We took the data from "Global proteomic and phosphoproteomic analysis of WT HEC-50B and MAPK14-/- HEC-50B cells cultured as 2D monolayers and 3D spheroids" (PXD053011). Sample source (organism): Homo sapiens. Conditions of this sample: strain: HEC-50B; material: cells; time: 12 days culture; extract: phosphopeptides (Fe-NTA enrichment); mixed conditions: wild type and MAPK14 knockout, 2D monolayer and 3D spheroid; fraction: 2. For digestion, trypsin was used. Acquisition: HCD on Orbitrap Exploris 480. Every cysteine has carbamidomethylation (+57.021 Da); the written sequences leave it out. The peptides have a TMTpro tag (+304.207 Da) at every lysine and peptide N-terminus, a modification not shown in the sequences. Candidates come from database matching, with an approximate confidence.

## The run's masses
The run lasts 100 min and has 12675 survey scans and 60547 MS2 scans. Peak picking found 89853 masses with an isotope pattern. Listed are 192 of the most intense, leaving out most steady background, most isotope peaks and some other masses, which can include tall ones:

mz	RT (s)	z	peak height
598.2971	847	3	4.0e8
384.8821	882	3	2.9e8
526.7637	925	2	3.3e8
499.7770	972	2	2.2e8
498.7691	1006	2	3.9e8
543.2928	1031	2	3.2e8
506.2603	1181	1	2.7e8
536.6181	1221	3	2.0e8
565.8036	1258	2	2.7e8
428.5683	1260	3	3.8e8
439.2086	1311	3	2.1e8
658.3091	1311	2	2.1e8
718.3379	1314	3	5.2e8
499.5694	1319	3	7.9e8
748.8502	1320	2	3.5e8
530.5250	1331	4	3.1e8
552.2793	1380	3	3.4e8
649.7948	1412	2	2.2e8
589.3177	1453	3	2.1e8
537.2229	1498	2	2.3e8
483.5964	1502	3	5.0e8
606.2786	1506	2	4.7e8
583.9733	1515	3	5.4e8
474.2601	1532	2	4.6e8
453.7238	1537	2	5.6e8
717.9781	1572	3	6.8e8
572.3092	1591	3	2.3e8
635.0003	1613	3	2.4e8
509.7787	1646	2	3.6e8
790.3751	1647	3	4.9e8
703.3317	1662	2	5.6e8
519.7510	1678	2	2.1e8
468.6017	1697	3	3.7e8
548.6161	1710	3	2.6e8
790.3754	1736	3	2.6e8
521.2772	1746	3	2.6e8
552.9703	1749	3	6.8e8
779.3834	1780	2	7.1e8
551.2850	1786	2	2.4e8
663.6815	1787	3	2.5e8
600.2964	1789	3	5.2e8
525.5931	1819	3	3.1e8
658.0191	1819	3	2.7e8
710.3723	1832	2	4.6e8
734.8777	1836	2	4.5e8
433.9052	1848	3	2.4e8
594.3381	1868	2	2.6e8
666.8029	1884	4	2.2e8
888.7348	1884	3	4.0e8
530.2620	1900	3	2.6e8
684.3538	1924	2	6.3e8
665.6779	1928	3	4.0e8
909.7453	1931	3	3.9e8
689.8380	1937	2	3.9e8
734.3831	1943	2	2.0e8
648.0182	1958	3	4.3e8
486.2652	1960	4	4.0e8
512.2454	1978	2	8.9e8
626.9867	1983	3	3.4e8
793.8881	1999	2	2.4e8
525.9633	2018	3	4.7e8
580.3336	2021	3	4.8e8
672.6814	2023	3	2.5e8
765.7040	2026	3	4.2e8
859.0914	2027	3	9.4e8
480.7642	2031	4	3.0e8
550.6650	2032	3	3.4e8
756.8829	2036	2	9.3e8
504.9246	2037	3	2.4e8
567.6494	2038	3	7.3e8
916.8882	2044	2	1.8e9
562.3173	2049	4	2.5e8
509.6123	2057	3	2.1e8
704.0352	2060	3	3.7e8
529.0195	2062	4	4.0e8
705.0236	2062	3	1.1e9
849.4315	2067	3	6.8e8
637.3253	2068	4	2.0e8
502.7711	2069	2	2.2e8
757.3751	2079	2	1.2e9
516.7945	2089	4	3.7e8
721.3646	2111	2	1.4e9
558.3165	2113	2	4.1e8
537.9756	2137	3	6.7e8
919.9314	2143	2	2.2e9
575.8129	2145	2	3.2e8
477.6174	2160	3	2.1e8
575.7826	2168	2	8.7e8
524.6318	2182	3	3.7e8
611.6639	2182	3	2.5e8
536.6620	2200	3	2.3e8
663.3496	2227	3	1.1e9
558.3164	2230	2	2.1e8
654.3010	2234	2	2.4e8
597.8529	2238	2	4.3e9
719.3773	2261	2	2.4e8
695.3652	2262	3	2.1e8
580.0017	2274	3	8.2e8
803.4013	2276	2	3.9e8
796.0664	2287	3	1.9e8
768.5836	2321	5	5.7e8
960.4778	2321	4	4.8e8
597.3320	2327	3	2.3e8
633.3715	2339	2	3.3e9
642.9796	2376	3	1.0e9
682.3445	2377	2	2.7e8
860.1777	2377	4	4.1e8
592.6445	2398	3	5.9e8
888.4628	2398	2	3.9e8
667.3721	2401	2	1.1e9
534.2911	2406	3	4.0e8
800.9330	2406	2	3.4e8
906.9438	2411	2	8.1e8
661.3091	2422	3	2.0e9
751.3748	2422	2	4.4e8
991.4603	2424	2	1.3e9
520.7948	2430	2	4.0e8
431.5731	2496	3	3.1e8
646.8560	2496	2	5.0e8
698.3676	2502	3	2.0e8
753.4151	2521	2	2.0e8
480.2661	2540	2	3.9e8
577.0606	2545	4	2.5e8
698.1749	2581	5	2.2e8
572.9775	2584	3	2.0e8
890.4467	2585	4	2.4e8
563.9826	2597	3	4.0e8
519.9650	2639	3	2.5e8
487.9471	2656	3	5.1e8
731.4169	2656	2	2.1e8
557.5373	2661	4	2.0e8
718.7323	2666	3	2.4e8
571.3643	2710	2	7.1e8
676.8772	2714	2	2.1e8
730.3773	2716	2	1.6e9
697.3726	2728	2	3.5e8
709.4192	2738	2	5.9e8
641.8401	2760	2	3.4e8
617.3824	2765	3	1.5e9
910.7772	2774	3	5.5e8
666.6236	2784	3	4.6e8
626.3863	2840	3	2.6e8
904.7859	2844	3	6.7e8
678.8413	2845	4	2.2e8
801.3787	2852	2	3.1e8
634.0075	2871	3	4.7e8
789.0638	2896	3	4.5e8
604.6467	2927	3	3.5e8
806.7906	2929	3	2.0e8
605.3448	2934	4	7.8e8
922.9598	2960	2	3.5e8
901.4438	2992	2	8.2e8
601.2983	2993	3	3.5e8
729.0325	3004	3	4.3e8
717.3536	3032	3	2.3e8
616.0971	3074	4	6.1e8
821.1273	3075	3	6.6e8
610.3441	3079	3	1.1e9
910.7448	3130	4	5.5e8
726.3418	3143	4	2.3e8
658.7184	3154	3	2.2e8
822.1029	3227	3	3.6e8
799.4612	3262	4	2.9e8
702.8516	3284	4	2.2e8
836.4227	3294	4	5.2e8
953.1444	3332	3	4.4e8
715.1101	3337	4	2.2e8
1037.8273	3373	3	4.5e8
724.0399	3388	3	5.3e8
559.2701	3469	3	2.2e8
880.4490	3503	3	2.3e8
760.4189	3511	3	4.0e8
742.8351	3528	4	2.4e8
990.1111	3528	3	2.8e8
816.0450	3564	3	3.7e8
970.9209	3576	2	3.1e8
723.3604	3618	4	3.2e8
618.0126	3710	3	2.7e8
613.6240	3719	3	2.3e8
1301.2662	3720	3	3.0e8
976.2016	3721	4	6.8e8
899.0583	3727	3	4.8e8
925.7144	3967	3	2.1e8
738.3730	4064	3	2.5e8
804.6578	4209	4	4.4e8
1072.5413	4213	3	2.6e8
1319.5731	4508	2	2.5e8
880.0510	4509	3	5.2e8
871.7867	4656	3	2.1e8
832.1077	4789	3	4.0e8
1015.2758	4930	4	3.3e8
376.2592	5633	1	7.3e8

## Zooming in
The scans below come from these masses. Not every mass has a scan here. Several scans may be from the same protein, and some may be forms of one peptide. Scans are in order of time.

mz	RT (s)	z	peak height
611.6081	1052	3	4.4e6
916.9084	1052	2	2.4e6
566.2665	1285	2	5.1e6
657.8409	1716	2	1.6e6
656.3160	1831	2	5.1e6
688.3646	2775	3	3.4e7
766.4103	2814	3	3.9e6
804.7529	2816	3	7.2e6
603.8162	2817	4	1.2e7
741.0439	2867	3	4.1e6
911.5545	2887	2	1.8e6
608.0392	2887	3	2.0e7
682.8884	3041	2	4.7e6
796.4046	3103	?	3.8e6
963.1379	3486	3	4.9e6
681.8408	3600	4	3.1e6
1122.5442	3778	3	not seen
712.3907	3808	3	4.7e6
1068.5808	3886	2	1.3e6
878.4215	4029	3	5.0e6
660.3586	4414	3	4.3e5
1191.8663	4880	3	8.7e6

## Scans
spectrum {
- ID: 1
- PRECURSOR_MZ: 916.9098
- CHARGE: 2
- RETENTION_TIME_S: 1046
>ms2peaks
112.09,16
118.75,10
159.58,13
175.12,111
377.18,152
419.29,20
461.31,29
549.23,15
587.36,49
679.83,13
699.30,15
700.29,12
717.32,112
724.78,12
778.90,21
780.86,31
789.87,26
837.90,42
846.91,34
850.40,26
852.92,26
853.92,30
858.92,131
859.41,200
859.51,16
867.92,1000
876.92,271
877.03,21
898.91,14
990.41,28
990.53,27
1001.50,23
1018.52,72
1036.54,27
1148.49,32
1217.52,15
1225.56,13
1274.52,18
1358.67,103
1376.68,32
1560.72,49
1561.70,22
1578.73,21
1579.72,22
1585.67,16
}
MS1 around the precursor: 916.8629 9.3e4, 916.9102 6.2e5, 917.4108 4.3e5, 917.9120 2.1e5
What each peak is: 112.09 immonium R-NH3; 175.12 y1; 377.18 y3; 461.31 b1; 549.23 y5; 587.36 b3-H3PO4; 679.83 b12-H3PO4(2+); 699.30 y7-H2O; 700.29 y7-NH3; 717.32 y7; 780.86 b14-H3PO4(2+); 867.92 precursor-H3PO4(2+); 990.41 y10; 1018.52 b8-H3PO4; 1148.49 y12; 1274.52 y14-H3PO4; 1358.67 b12-H3PO4; 1560.72 b14-H3PO4
Call: RGS[+79.9663]ASGSEPAGDSDR - 95%

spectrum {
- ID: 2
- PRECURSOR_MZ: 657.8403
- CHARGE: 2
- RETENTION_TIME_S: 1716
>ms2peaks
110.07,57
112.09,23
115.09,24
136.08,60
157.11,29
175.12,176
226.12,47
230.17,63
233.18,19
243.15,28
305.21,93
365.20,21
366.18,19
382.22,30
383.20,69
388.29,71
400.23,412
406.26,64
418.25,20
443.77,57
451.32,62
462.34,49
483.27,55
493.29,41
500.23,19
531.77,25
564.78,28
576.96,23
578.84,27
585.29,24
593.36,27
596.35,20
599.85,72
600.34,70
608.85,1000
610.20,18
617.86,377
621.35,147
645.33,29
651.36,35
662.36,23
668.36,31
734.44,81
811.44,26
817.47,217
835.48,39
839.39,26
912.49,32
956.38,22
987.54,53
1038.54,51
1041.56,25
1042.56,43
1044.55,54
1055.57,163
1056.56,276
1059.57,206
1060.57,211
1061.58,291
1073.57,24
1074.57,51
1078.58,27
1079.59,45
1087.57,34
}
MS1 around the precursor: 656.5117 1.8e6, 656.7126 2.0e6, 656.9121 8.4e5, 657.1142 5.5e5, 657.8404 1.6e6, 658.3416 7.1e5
What each peak is: 112.09 immonium R-NH3; 157.11 y1-H2O; 175.12 y1; 226.12 int. PQ; 305.21 tag ion; 382.22 y3-H2O; 383.20 y3-NH3; 400.23 y3; 406.26 b1; 483.27 y4-H3PO4; 493.29 b2; 593.36 a3; 596.35 y5-H3PO4; 608.85 precursor-H3PO4(2+); 621.35 b3; 734.44 b4; 811.44 y7-H3PO4; 817.47 b5-H3PO4
Call: TSQLT[+79.9663]PQR - 99%

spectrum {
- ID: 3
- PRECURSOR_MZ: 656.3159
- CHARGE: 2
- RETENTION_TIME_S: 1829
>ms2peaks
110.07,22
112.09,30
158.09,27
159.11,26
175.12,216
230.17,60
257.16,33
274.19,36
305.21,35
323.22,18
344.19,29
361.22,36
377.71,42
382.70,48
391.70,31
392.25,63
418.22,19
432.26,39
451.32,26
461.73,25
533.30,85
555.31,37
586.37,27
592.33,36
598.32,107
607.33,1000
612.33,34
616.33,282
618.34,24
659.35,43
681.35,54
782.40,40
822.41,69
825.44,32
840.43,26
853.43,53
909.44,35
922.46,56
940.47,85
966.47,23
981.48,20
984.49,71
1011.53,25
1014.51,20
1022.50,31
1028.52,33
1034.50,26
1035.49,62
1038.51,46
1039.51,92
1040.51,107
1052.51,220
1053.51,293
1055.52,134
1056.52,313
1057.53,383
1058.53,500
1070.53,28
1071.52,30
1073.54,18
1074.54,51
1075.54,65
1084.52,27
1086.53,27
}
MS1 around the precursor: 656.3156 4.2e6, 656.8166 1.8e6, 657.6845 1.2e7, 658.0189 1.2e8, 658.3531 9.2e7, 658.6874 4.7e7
What each peak is: 112.09 immonium R-NH3; 158.09 y1-NH3; 175.12 y1; 257.16 y2-NH3; 274.19 y2; 305.21 tag ion; 344.19 y3-NH3; 361.22 y3; 392.25 b1; 432.26 y4; 533.30 y5; 555.31 b2; 607.33 precursor-H3PO4(2+); 612.33 b3; 659.35 y7-H3PO4; 681.35 b4-H3PO4; 782.40 b5-H3PO4; 822.41 y8-H3PO4; 853.43 b6-H3PO4; 940.47 b7-H3PO4
Call: SYGS[+79.9663]TASVR - 98%

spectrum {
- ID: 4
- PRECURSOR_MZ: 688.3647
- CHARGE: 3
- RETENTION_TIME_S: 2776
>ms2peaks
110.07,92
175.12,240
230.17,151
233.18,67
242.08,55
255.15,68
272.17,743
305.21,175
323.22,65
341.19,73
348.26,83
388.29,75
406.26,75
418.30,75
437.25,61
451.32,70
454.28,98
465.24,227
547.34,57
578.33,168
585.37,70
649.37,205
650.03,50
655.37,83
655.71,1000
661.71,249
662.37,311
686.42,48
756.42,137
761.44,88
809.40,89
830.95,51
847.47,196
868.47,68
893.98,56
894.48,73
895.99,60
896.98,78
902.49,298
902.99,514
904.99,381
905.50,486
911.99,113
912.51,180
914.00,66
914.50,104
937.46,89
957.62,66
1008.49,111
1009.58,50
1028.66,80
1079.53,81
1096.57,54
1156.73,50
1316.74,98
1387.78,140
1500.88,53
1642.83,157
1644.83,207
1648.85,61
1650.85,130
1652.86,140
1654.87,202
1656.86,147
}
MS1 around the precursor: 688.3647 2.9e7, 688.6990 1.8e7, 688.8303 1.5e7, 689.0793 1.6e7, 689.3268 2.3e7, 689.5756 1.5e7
What each peak is: 175.12 y1; 255.15 y2-NH3; 272.17 y2; 305.21 tag ion; 341.19 y3-H3PO4; 437.25 a1; 454.28 y4-H3PO4; 465.24 b1; 578.33 b2; 649.37 b3; 655.71 precursor-H3PO4(3+); 756.42 b8(2+); 809.40 b4; 847.47 b10-H3PO4(2+); 937.46 b5; 957.62 y6-H3PO4; 1008.49 b6; 1028.66 y7-H3PO4; 1079.53 b7; 1316.74 y9-H3PO4; 1387.78 y10-H3PO4; 1500.88 y11-H3PO4
Call: CIACQAAKLS[+79.9663]PR - 99%

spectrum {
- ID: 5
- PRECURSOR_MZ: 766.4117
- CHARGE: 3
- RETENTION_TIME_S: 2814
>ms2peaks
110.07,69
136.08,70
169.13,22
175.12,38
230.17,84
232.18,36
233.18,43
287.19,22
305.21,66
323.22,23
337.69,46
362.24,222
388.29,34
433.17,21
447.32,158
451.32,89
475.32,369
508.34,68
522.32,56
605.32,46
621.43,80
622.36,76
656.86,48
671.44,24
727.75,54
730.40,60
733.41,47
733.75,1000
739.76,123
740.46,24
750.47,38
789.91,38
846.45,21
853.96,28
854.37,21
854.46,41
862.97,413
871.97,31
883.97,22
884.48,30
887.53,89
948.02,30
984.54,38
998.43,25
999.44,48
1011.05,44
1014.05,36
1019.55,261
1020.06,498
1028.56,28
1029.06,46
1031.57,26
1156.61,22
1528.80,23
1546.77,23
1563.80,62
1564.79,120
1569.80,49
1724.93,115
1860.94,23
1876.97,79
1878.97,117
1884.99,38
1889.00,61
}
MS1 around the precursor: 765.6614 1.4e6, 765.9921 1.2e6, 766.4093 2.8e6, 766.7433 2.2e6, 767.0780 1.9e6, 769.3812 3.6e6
What each peak is: 110.07 immonium H; 305.21 tag ion; 362.24 b1; 447.32 a2; 451.32 y1; 475.32 b2; 508.34 y2; 522.32 y6(2+); 621.43 y3; 622.36 y8(2+); 656.86 b10-H3PO4(2+); 671.44 b4; 730.40 y10(2+); 733.75 precursor-H3PO4(3+); 740.46 b5-H3PO4; 750.47 y4; 789.91 b12-H3PO4(2+); 846.45 b13-H3PO4(2+); 862.97 y13-H3PO4(2+); 887.53 y5; 1156.61 b9-H3PO4; 1528.80 y11-H3PO4; 1724.93 y13-H3PO4
Call: GIPVS[+79.9663]SEAERHELGK - 98%

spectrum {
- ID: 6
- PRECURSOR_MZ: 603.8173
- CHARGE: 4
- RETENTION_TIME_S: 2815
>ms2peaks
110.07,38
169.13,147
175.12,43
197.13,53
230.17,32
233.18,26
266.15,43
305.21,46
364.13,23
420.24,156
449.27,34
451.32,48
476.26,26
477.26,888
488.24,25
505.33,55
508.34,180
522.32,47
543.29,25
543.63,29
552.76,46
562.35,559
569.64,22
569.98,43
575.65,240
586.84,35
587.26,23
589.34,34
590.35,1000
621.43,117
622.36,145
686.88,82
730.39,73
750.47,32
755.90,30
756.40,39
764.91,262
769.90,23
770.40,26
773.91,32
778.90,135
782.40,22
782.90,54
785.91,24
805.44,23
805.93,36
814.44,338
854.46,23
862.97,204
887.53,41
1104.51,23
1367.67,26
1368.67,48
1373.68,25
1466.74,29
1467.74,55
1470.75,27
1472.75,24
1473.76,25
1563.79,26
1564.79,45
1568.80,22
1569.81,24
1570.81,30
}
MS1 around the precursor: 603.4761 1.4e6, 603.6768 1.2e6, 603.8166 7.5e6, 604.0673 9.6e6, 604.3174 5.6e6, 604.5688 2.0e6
Relative to scan 5, the neutral mass is about 115.03 Da heavier. The peaks in common include that scan's y1, y2, y3, y4, y5, y6(2+), y8(2+) and y10(2+). Shifted by that mass: scan 5's b1 to 477.26 (b2 here), b2 to 590.35 (b3 here).
What each peak is: 110.07 immonium H; 169.13 int. PV-CO; 197.13 int. PV; 305.21 tag ion; 364.13 int. PVS[+79.9663]; 420.24 b1; 449.27 a2; 451.32 y1; 477.26 b2; 508.34 y2; 522.32 y6(2+); 562.35 a3; 586.84 y7(2+); 590.35 b3; 621.43 y3; 622.36 y8(2+); 686.88 y9(2+); 730.39 y10(2+); 750.47 y4; 764.91 y11-H3PO4(2+); 782.90 b12-H3PO4(2+); 814.44 y12-H3PO4(2+); 862.97 y13-H3PO4(2+); 887.53 y5; 1564.79 b12-H3PO4
Call: DGIPVS[+79.9663]SEAERHELGK - 90%; alternatively DGIPVSS[+79.9663]EAERHELGK - 5%
The doubt is over which residue is modified.

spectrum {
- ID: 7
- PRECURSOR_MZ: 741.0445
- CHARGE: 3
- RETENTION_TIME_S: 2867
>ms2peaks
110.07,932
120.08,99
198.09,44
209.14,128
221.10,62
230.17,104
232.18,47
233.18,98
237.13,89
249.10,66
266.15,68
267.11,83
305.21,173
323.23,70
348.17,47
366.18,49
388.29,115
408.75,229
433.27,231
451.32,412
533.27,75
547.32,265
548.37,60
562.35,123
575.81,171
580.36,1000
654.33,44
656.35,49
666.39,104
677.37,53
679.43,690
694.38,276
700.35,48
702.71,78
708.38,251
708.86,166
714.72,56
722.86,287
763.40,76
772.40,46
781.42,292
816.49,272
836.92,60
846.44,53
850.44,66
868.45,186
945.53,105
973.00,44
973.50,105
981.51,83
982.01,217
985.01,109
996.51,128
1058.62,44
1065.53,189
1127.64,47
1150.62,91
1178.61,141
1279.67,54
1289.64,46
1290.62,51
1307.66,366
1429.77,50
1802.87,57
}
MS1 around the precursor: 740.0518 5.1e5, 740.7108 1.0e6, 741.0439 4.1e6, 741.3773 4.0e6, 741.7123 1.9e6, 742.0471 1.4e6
What each peak is: 110.07 immonium H; 120.08 immonium F; 209.14 int. HV-CO; 237.13 int. HV; 249.10 int. EH-H2O; 267.11 int. EH; 305.21 tag ion; 348.17 int. EHV-H2O; 366.18 int. EHV; 408.75 y4(2+); 433.27 b1; 451.32 y1; 547.32 b2; 562.35 y2-H2O; 580.36 y2; 666.39 a3; 679.43 y3; 694.38 b3; 708.38 precursor-H3PO4(3+); 722.86 b10-H3PO4(2+); 763.40 b4-H2O; 772.40 b11-H3PO4(2+); 781.42 b4; 816.49 y4; 836.92 b12-H3PO4(2+); 850.44 b5-H2O; 868.45 b5; 945.53 y5; 996.51 b6; 1058.62 y6; 1065.53 b7-H3PO4; 1127.64 y7-H3PO4; 1178.61 b8-H3PO4; 1307.66 b9-H3PO4; 1429.77 y10-H3PO4
Call: QNFSSQS[+79.9663]LEHVEK - 99%

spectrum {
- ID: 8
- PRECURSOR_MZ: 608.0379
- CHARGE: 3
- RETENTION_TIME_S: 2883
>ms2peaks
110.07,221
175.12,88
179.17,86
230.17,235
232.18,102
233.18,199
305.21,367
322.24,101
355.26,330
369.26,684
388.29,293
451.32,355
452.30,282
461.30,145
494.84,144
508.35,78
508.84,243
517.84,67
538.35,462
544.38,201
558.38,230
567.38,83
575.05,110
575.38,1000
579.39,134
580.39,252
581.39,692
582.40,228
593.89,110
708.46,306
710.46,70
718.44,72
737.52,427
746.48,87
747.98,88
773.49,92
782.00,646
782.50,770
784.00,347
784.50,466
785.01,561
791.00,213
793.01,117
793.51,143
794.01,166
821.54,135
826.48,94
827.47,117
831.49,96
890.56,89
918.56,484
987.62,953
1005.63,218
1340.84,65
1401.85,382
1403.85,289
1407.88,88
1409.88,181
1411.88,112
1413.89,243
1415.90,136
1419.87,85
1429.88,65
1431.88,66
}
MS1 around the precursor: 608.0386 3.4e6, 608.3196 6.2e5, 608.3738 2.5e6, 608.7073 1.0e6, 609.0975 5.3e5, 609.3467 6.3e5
What each peak is: 305.21 tag ion; 369.26 b1(2+); 451.32 y1; 452.30 b3-H3PO4(2+); 508.84 b4-H3PO4(2+); 538.35 y2; 558.38 b5-H3PO4(2+); 575.38 precursor-H3PO4(3+); 593.89 b6-H3PO4(2+); 708.46 y4; 737.52 b1; 821.54 y5; 890.56 y6-H3PO4; 987.62 y7-H3PO4
Call: KPS[+79.9663]LVASK - 99%

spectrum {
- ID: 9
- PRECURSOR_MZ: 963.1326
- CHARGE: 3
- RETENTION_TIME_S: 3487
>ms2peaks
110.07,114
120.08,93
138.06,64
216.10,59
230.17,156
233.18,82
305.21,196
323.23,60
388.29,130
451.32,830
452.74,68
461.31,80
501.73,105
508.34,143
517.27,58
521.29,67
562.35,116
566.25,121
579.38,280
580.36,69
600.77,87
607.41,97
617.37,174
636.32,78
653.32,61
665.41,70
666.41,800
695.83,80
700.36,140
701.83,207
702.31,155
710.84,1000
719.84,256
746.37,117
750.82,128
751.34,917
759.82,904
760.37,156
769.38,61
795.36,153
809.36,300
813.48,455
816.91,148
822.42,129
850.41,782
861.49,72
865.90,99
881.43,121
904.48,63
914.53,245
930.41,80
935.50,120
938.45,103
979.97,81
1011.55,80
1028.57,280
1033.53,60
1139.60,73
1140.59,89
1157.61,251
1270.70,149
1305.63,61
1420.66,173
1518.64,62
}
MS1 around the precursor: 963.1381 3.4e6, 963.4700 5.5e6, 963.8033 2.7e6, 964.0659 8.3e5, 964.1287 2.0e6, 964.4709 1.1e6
What each peak is: 120.08 immonium F; 216.10 int. NT; 305.21 tag ion; 451.32 y1; 452.74 b6-H3PO4(2+); 461.31 b1; 501.73 b6(2+); 517.27 b7-H3PO4(2+); 562.35 y2-NH3; 566.25 b7(2+); 579.38 y2; 600.77 b8-H2O(2+); 617.37 b3-H3PO4; 653.32 b10-H3PO4(2+); 666.41 y3; 702.31 b10(2+); 710.84 b11-H3PO4(2+); 750.82 b11-H2O(2+); 759.82 b11(2+); 760.37 b12-H3PO4(2+); 809.36 b12(2+); 813.48 y4; 816.91 b13-H3PO4(2+); 865.90 b13(2+); 881.43 b14-H3PO4(2+); 904.48 b6-H3PO4; 914.53 y5; 938.45 b15-H3PO4(2+); 1011.55 y6-NH3; 1028.57 y6; 1033.53 b7-H3PO4; 1139.60 y7-H2O; 1140.59 y7-NH3; 1157.61 y7; 1270.70 y8; 1305.63 b10-H3PO4; 1420.66 b11-H3PO4; 1518.64 b11
Call: RSS[+79.9663]SAEESGQDVLENTFSQK - 40%; alternatively RS[+79.9663]SSAEESGQDVLENTFSQK - 25%; alternatively RSSS[+79.9663]AEESGQDVLENTFSQK - 25%
The doubt is over which residue is modified.

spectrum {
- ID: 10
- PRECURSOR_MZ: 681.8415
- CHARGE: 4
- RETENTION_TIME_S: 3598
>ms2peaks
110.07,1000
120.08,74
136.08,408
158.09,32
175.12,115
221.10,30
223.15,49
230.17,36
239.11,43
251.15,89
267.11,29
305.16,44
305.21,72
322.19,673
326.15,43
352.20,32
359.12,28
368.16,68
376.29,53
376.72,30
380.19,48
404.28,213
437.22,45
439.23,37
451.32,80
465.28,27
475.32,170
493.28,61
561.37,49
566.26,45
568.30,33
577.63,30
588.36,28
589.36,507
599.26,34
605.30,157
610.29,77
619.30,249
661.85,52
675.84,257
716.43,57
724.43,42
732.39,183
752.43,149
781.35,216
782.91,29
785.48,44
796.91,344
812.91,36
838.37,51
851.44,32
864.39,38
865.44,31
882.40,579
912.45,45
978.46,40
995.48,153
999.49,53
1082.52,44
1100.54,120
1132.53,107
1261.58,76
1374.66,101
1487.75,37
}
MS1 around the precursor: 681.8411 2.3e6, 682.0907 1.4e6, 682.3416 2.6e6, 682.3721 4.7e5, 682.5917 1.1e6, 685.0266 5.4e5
What each peak is: 110.07 immonium H; 120.08 immonium F; 136.08 immonium Y; 158.09 y1-NH3; 175.12 y1; 221.10 int. TH-H2O; 223.15 int. HL-CO; 239.11 int. TH; 251.15 int. HL; 267.11 int. EH; 305.16 y2-NH3; 305.21 tag ion; 322.19 y2; 326.15 int. STH; 352.20 int. THL; 359.12 int. NED; 376.29 a1; 380.19 int. LEH; 404.28 b1; 437.22 y3; 439.23 int. STHL; 465.28 int. THLL; 475.32 b2; 493.28 int. HLLE; 561.37 a3; 566.26 y4; 589.36 b3; 610.29 b8-H2O(2+); 619.30 b8(2+); 675.84 b9(2+); 724.43 a4; 732.39 b10(2+); 752.43 b4; 781.35 y6; 796.91 b11(2+); 812.91 y13(2+); 864.39 y7-H2O; 865.44 b12(2+); 882.40 y7; 912.45 b5; 995.48 y8; 999.49 b6; 1082.52 b7-H2O; 1100.54 b7; 1132.53 y9; 1261.58 y10; 1374.66 y11; 1487.75 y12
Call: VANYCSTHLLEHITTNEDFR - 99%

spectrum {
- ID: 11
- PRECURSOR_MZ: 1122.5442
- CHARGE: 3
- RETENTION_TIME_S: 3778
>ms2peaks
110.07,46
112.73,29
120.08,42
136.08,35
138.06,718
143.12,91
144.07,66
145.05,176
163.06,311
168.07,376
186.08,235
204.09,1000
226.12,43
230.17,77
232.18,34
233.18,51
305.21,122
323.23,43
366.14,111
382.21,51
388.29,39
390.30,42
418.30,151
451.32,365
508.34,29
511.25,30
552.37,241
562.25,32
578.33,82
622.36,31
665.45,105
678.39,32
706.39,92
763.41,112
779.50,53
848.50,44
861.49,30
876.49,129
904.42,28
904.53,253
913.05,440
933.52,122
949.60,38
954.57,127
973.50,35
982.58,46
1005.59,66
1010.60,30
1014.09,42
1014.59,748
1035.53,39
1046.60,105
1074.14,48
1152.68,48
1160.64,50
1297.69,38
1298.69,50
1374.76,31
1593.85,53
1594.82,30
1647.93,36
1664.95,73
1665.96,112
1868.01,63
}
What each peak is: 138.06 oxonium HexNAc fragment; 144.07 oxonium HexNAc fragment; 168.07 oxonium HexNAc-2H2O; 186.08 oxonium HexNAc-H2O; 204.09 oxonium HexNAc; 305.21 tag ion; 366.14 oxonium HexHexNAc; 390.30 a1; 418.30 b1; 451.32 y1; 552.37 y2; 578.33 b2; 665.45 y3; 678.39 a3; 706.39 b3; 763.41 b4; 779.50 y4; 848.50 a5; 876.49 b5; 913.05 Y0(2+); 933.52 b6; 949.60 y6; 1014.59 Y1(2+); 1046.60 b7; 1160.64 b8; 1374.76 b10
Call: LCQGLGLN[+1540.5285]LTK - 90%

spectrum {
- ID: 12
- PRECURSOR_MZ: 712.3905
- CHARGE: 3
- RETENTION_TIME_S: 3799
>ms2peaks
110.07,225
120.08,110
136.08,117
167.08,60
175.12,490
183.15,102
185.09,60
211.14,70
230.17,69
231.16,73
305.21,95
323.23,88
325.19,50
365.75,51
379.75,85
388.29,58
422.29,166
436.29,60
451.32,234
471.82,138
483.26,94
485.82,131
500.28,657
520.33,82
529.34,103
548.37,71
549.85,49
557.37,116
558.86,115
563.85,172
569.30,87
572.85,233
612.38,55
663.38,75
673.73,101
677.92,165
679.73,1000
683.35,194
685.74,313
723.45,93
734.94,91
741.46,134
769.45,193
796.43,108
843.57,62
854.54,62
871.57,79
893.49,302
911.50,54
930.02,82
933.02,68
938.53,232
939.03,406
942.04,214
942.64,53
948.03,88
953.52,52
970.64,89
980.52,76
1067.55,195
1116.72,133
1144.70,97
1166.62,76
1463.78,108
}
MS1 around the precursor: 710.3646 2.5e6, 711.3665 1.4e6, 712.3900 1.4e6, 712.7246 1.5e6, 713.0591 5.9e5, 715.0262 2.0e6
What each peak is: 167.08 int. PS-H2O; 175.12 y1; 183.15 int. IP-CO; 185.09 int. PS; 211.14 int. IP; 231.16 b1(2+); 305.21 tag ion; 325.19 int. PLN; 379.75 b4(2+); 436.29 b5(2+); 483.26 y4-NH3; 485.82 b6(2+); 500.28 y4; 520.33 b7-H2O(2+); 529.34 b7(2+); 557.37 b2-NH3; 563.85 b8-H2O(2+); 569.30 y5-H3PO4; 572.85 b8(2+); 612.38 b9-H2O(2+); 677.92 b10(2+); 679.73 precursor-H3PO4(3+); 683.35 y6-H3PO4; 734.94 b11(2+); 741.46 b4-NH3; 769.45 b12-H3PO4(2+); 796.43 y7-H3PO4; 843.57 a5; 854.54 b5-NH3; 871.57 b5; 893.49 y8-H3PO4; 942.64 a6; 970.64 b6; 980.52 y9-H3PO4; 1067.55 y10-H3PO4; 1144.70 b8; 1166.62 y11-H3PO4; 1463.78 y14-H3PO4
Call: RIPSIVSSPLNS[+79.9663]PLDR - 99%

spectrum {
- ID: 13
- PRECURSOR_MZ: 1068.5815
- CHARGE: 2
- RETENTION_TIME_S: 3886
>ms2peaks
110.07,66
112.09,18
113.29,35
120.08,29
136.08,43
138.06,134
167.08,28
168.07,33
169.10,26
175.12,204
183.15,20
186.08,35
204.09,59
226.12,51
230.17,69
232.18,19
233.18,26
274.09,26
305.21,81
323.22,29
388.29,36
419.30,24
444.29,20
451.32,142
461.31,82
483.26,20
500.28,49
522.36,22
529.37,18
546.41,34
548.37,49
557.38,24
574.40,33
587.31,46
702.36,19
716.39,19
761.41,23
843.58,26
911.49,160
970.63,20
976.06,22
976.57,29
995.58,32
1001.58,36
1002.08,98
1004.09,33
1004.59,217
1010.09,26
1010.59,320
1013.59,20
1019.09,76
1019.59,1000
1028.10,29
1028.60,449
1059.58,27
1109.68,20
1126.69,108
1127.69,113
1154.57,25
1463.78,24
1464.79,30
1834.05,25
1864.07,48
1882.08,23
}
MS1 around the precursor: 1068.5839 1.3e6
What each peak is: 112.09 immonium R-NH3; 175.12 y1; 305.21 tag ion; 461.31 b1; 483.26 y4-NH3; 500.28 y4; 546.41 a2; 557.38 b2-NH3; 574.40 b2; 587.31 y5; 911.49 y8; 970.63 b6; 1019.09 precursor-H3PO4(2+); 1019.59 precursor-H3PO4(2+) isotope; 1059.58 precursor-NH3(2+); 1126.69 b8-H3PO4; 1127.69 b8-H3PO4 isotope; 1463.78 y14-H3PO4; 1464.79 y14-H3PO4 isotope
Call: RIPSIVSS[+79.9663]PLNSPLDR picked at isotope +1 - 80%; alternatively RIPSIVS[+79.9663]SPLNSPLDR picked at isotope +1 - 10%
The doubt is over which residue is modified.

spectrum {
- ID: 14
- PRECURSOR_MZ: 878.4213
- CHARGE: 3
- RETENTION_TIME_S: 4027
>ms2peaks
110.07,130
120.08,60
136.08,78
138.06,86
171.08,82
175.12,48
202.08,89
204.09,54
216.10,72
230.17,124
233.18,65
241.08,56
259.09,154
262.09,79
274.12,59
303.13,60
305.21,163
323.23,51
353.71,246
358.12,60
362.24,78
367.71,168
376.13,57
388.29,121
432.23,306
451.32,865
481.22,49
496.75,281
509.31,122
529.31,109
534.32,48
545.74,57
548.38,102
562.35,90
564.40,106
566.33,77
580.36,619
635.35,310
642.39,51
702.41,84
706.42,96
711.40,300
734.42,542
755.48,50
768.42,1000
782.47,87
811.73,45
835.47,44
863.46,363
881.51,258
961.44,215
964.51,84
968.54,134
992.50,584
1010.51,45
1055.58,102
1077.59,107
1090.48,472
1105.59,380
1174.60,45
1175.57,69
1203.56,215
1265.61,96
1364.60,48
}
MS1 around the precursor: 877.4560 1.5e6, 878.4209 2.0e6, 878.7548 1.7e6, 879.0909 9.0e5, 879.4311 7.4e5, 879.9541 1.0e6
What each peak is: 120.08 immonium F; 202.08 int. NS; 216.10 int. TN; 241.08 int. EE-H2O; 259.09 int. EE; 262.09 int. CT; 274.12 int. LC; 303.13 int. TNS; 305.21 tag ion; 358.12 int. CTN-H2O; 362.24 b1; 376.13 int. CTN; 451.32 y1; 509.31 b2; 562.35 y2-H2O; 566.33 b3; 580.36 y2; 635.35 b4-H3PO4; 711.40 y3; 734.42 b5-H3PO4; 768.42 y4; 863.46 b6-H3PO4; 881.51 y5; 961.44 b6; 968.54 y6; 992.50 b7-H3PO4; 1055.58 y7; 1090.48 b7; 1105.59 b8-H3PO4; 1175.57 a8; 1203.56 b8; 1265.61 b9-H3PO4
Call: GFGS[+79.9663]VEELCTNSSLGMEK - 99%

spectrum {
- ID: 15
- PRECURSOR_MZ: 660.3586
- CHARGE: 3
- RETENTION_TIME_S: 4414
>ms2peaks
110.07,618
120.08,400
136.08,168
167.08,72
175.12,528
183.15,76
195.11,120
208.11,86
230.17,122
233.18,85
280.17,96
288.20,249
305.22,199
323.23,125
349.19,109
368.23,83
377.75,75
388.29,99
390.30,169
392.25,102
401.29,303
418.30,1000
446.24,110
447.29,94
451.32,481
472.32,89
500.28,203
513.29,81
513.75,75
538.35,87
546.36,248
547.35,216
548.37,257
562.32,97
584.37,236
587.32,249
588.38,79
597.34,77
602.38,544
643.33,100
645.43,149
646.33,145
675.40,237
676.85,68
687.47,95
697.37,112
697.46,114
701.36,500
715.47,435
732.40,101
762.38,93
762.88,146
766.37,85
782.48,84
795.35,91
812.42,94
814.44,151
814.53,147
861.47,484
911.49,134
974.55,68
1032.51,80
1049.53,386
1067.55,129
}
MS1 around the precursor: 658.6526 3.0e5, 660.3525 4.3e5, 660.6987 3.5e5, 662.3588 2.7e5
Against scan 12, this peptide measures about 156.10 Da lighter. Recurring here: scan 12's y1 and y4. Moved by the same mass: scan 12's b5 to 715.47 (b4 here), b6 to 814.53 (b5 here).
What each peak is: 175.12 y1; 305.22 tag ion; 390.30 a1; 418.30 b1; 500.28 y4; 584.37 b3-H2O; 587.32 y5; 602.38 b3; 687.47 a4; 697.46 b4-H2O; 701.36 y6; 715.47 b4; 814.44 y7; 814.53 b5; 911.49 y8; 1067.55 y10-H3PO4
Call: IPSIVSS[+79.9663]PLNSPLDR - 80%; alternatively IPSIVS[+79.9663]SPLNSPLDR - 20%
The doubt is over which residue is modified.

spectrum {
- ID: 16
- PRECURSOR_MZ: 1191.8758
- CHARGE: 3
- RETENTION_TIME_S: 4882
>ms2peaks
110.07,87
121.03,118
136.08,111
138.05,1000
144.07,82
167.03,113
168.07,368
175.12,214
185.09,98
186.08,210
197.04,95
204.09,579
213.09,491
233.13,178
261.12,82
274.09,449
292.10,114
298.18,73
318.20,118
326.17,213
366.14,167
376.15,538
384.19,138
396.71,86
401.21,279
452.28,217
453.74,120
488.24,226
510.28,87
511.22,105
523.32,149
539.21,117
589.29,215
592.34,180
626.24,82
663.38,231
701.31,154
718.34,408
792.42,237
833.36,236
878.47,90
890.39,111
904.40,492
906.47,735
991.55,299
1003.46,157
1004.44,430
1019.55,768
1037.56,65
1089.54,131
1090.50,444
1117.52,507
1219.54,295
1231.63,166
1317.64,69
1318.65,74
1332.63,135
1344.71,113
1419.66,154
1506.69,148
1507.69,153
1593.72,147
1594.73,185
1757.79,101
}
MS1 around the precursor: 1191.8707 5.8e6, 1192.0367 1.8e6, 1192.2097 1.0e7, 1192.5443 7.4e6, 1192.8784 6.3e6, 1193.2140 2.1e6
What each peak is: 136.08 immonium Y; 175.12 y1; 185.09 int. SP; 213.09 int. PD; 233.13 int. PY-CO; 261.12 int. PY; 326.17 int. IPD; 376.15 int. PYD; 384.19 y3-NH3; 401.21 y3; 452.28 b1; 488.24 y4; 523.32 b2; 539.21 int. PYDY; 589.29 y5; 592.34 b3-H3PO4; 626.24 int. PYDYS; 663.38 b4-H3PO4; 701.31 y6-NH3; 718.34 y6; 792.42 b5-H3PO4; 833.36 y7; 890.39 b5; 904.40 y8; 906.47 b6-H3PO4; 1003.46 y9; 1004.44 b6; 1019.55 b7-H3PO4; 1089.54 a7; 1090.50 y10; 1117.52 b7; 1219.54 y11; 1231.63 b9-H3PO4; 1332.63 y12; 1344.71 b10-H3PO4; 1419.66 y13; 1506.69 y14; 1507.69 y14 isotope; 1593.72 y15; 1594.73 y15 isotope
Call: FAS[+79.9663]AENIPDLPYDYSSSLESVADETSPER - 99%

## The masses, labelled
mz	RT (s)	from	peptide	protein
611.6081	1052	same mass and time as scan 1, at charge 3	RGS[+79.9663]ASGSEPAGDSDR	HLCS
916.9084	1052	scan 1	RGS[+79.9663]ASGSEPAGDSDR	HLCS
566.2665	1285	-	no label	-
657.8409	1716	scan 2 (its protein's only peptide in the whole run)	TSQLT[+79.9663]PQR	IFT46 (rests on one peptide)
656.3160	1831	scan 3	SYGS[+79.9663]TASVR	LYSMD2
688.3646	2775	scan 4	CIACQAAKLS[+79.9663]PR	NUP153
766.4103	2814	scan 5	GIPVS[+79.9663]SEAERHELGK	ERGIC3
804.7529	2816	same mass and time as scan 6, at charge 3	DGIPVS[+79.9663]SEAERHELGK (site uncertain)	ERGIC3
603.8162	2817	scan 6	DGIPVS[+79.9663]SEAERHELGK (site uncertain)	ERGIC3
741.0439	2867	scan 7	QNFSSQS[+79.9663]LEHVEK	ERCC6L
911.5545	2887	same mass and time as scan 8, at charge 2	KPS[+79.9663]LVASK	ARPP19
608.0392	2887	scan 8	KPS[+79.9663]LVASK	ARPP19
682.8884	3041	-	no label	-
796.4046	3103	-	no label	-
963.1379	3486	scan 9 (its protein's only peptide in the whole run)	RSS[+79.9663]SAEESGQDVLENTFSQK (site uncertain)	GOLGB1 (rests on one peptide)
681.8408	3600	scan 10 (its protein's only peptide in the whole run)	VANYCSTHLLEHITTNEDFR	PPM1B (rests on one peptide)
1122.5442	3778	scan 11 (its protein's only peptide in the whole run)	LCQGLGLN[+1540.5285]LTK	IL4I1 (rests on one peptide)
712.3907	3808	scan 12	RIPSIVSSPLNS[+79.9663]PLDR	NUP153
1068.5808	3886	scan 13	RIPSIVSS[+79.9663]PLNSPLDR picked at isotope +1 (site uncertain)	NUP153
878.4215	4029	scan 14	GFGS[+79.9663]VEELCTNSSLGMEK	ERCC6L
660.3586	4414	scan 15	IPSIVSS[+79.9663]PLNSPLDR (site uncertain)	NUP153
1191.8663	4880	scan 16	FAS[+79.9663]AENIPDLPYDYSSSLESVADETSPER	HLCS

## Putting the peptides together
- Scans 1 and 16: 2 peptides of Biotin--protein ligase (HLCS, P50747). These scans cover residues 77-91 and 122-150 of its 726 residues.
- Scans 4, 12, 13 and 15: 3 peptides of Nuclear pore complex protein Nup153 (NUP153, P49790). These scans cover residues 327-342 and 678-689 of its 1475 residues.
- Scans 5 and 6: 2 peptides of Endoplasmic reticulum-Golgi intermediate compartment protein 3 (ERGIC3, Q9Y282). These scans cover residues 111-126 of its 383 residues.
- Scans 7 and 14: 2 peptides of DNA excision repair protein ERCC-6-like (ERCC6L, Q2NKX8). These scans cover residues 817-834 and 965-977 of its 1250 residues.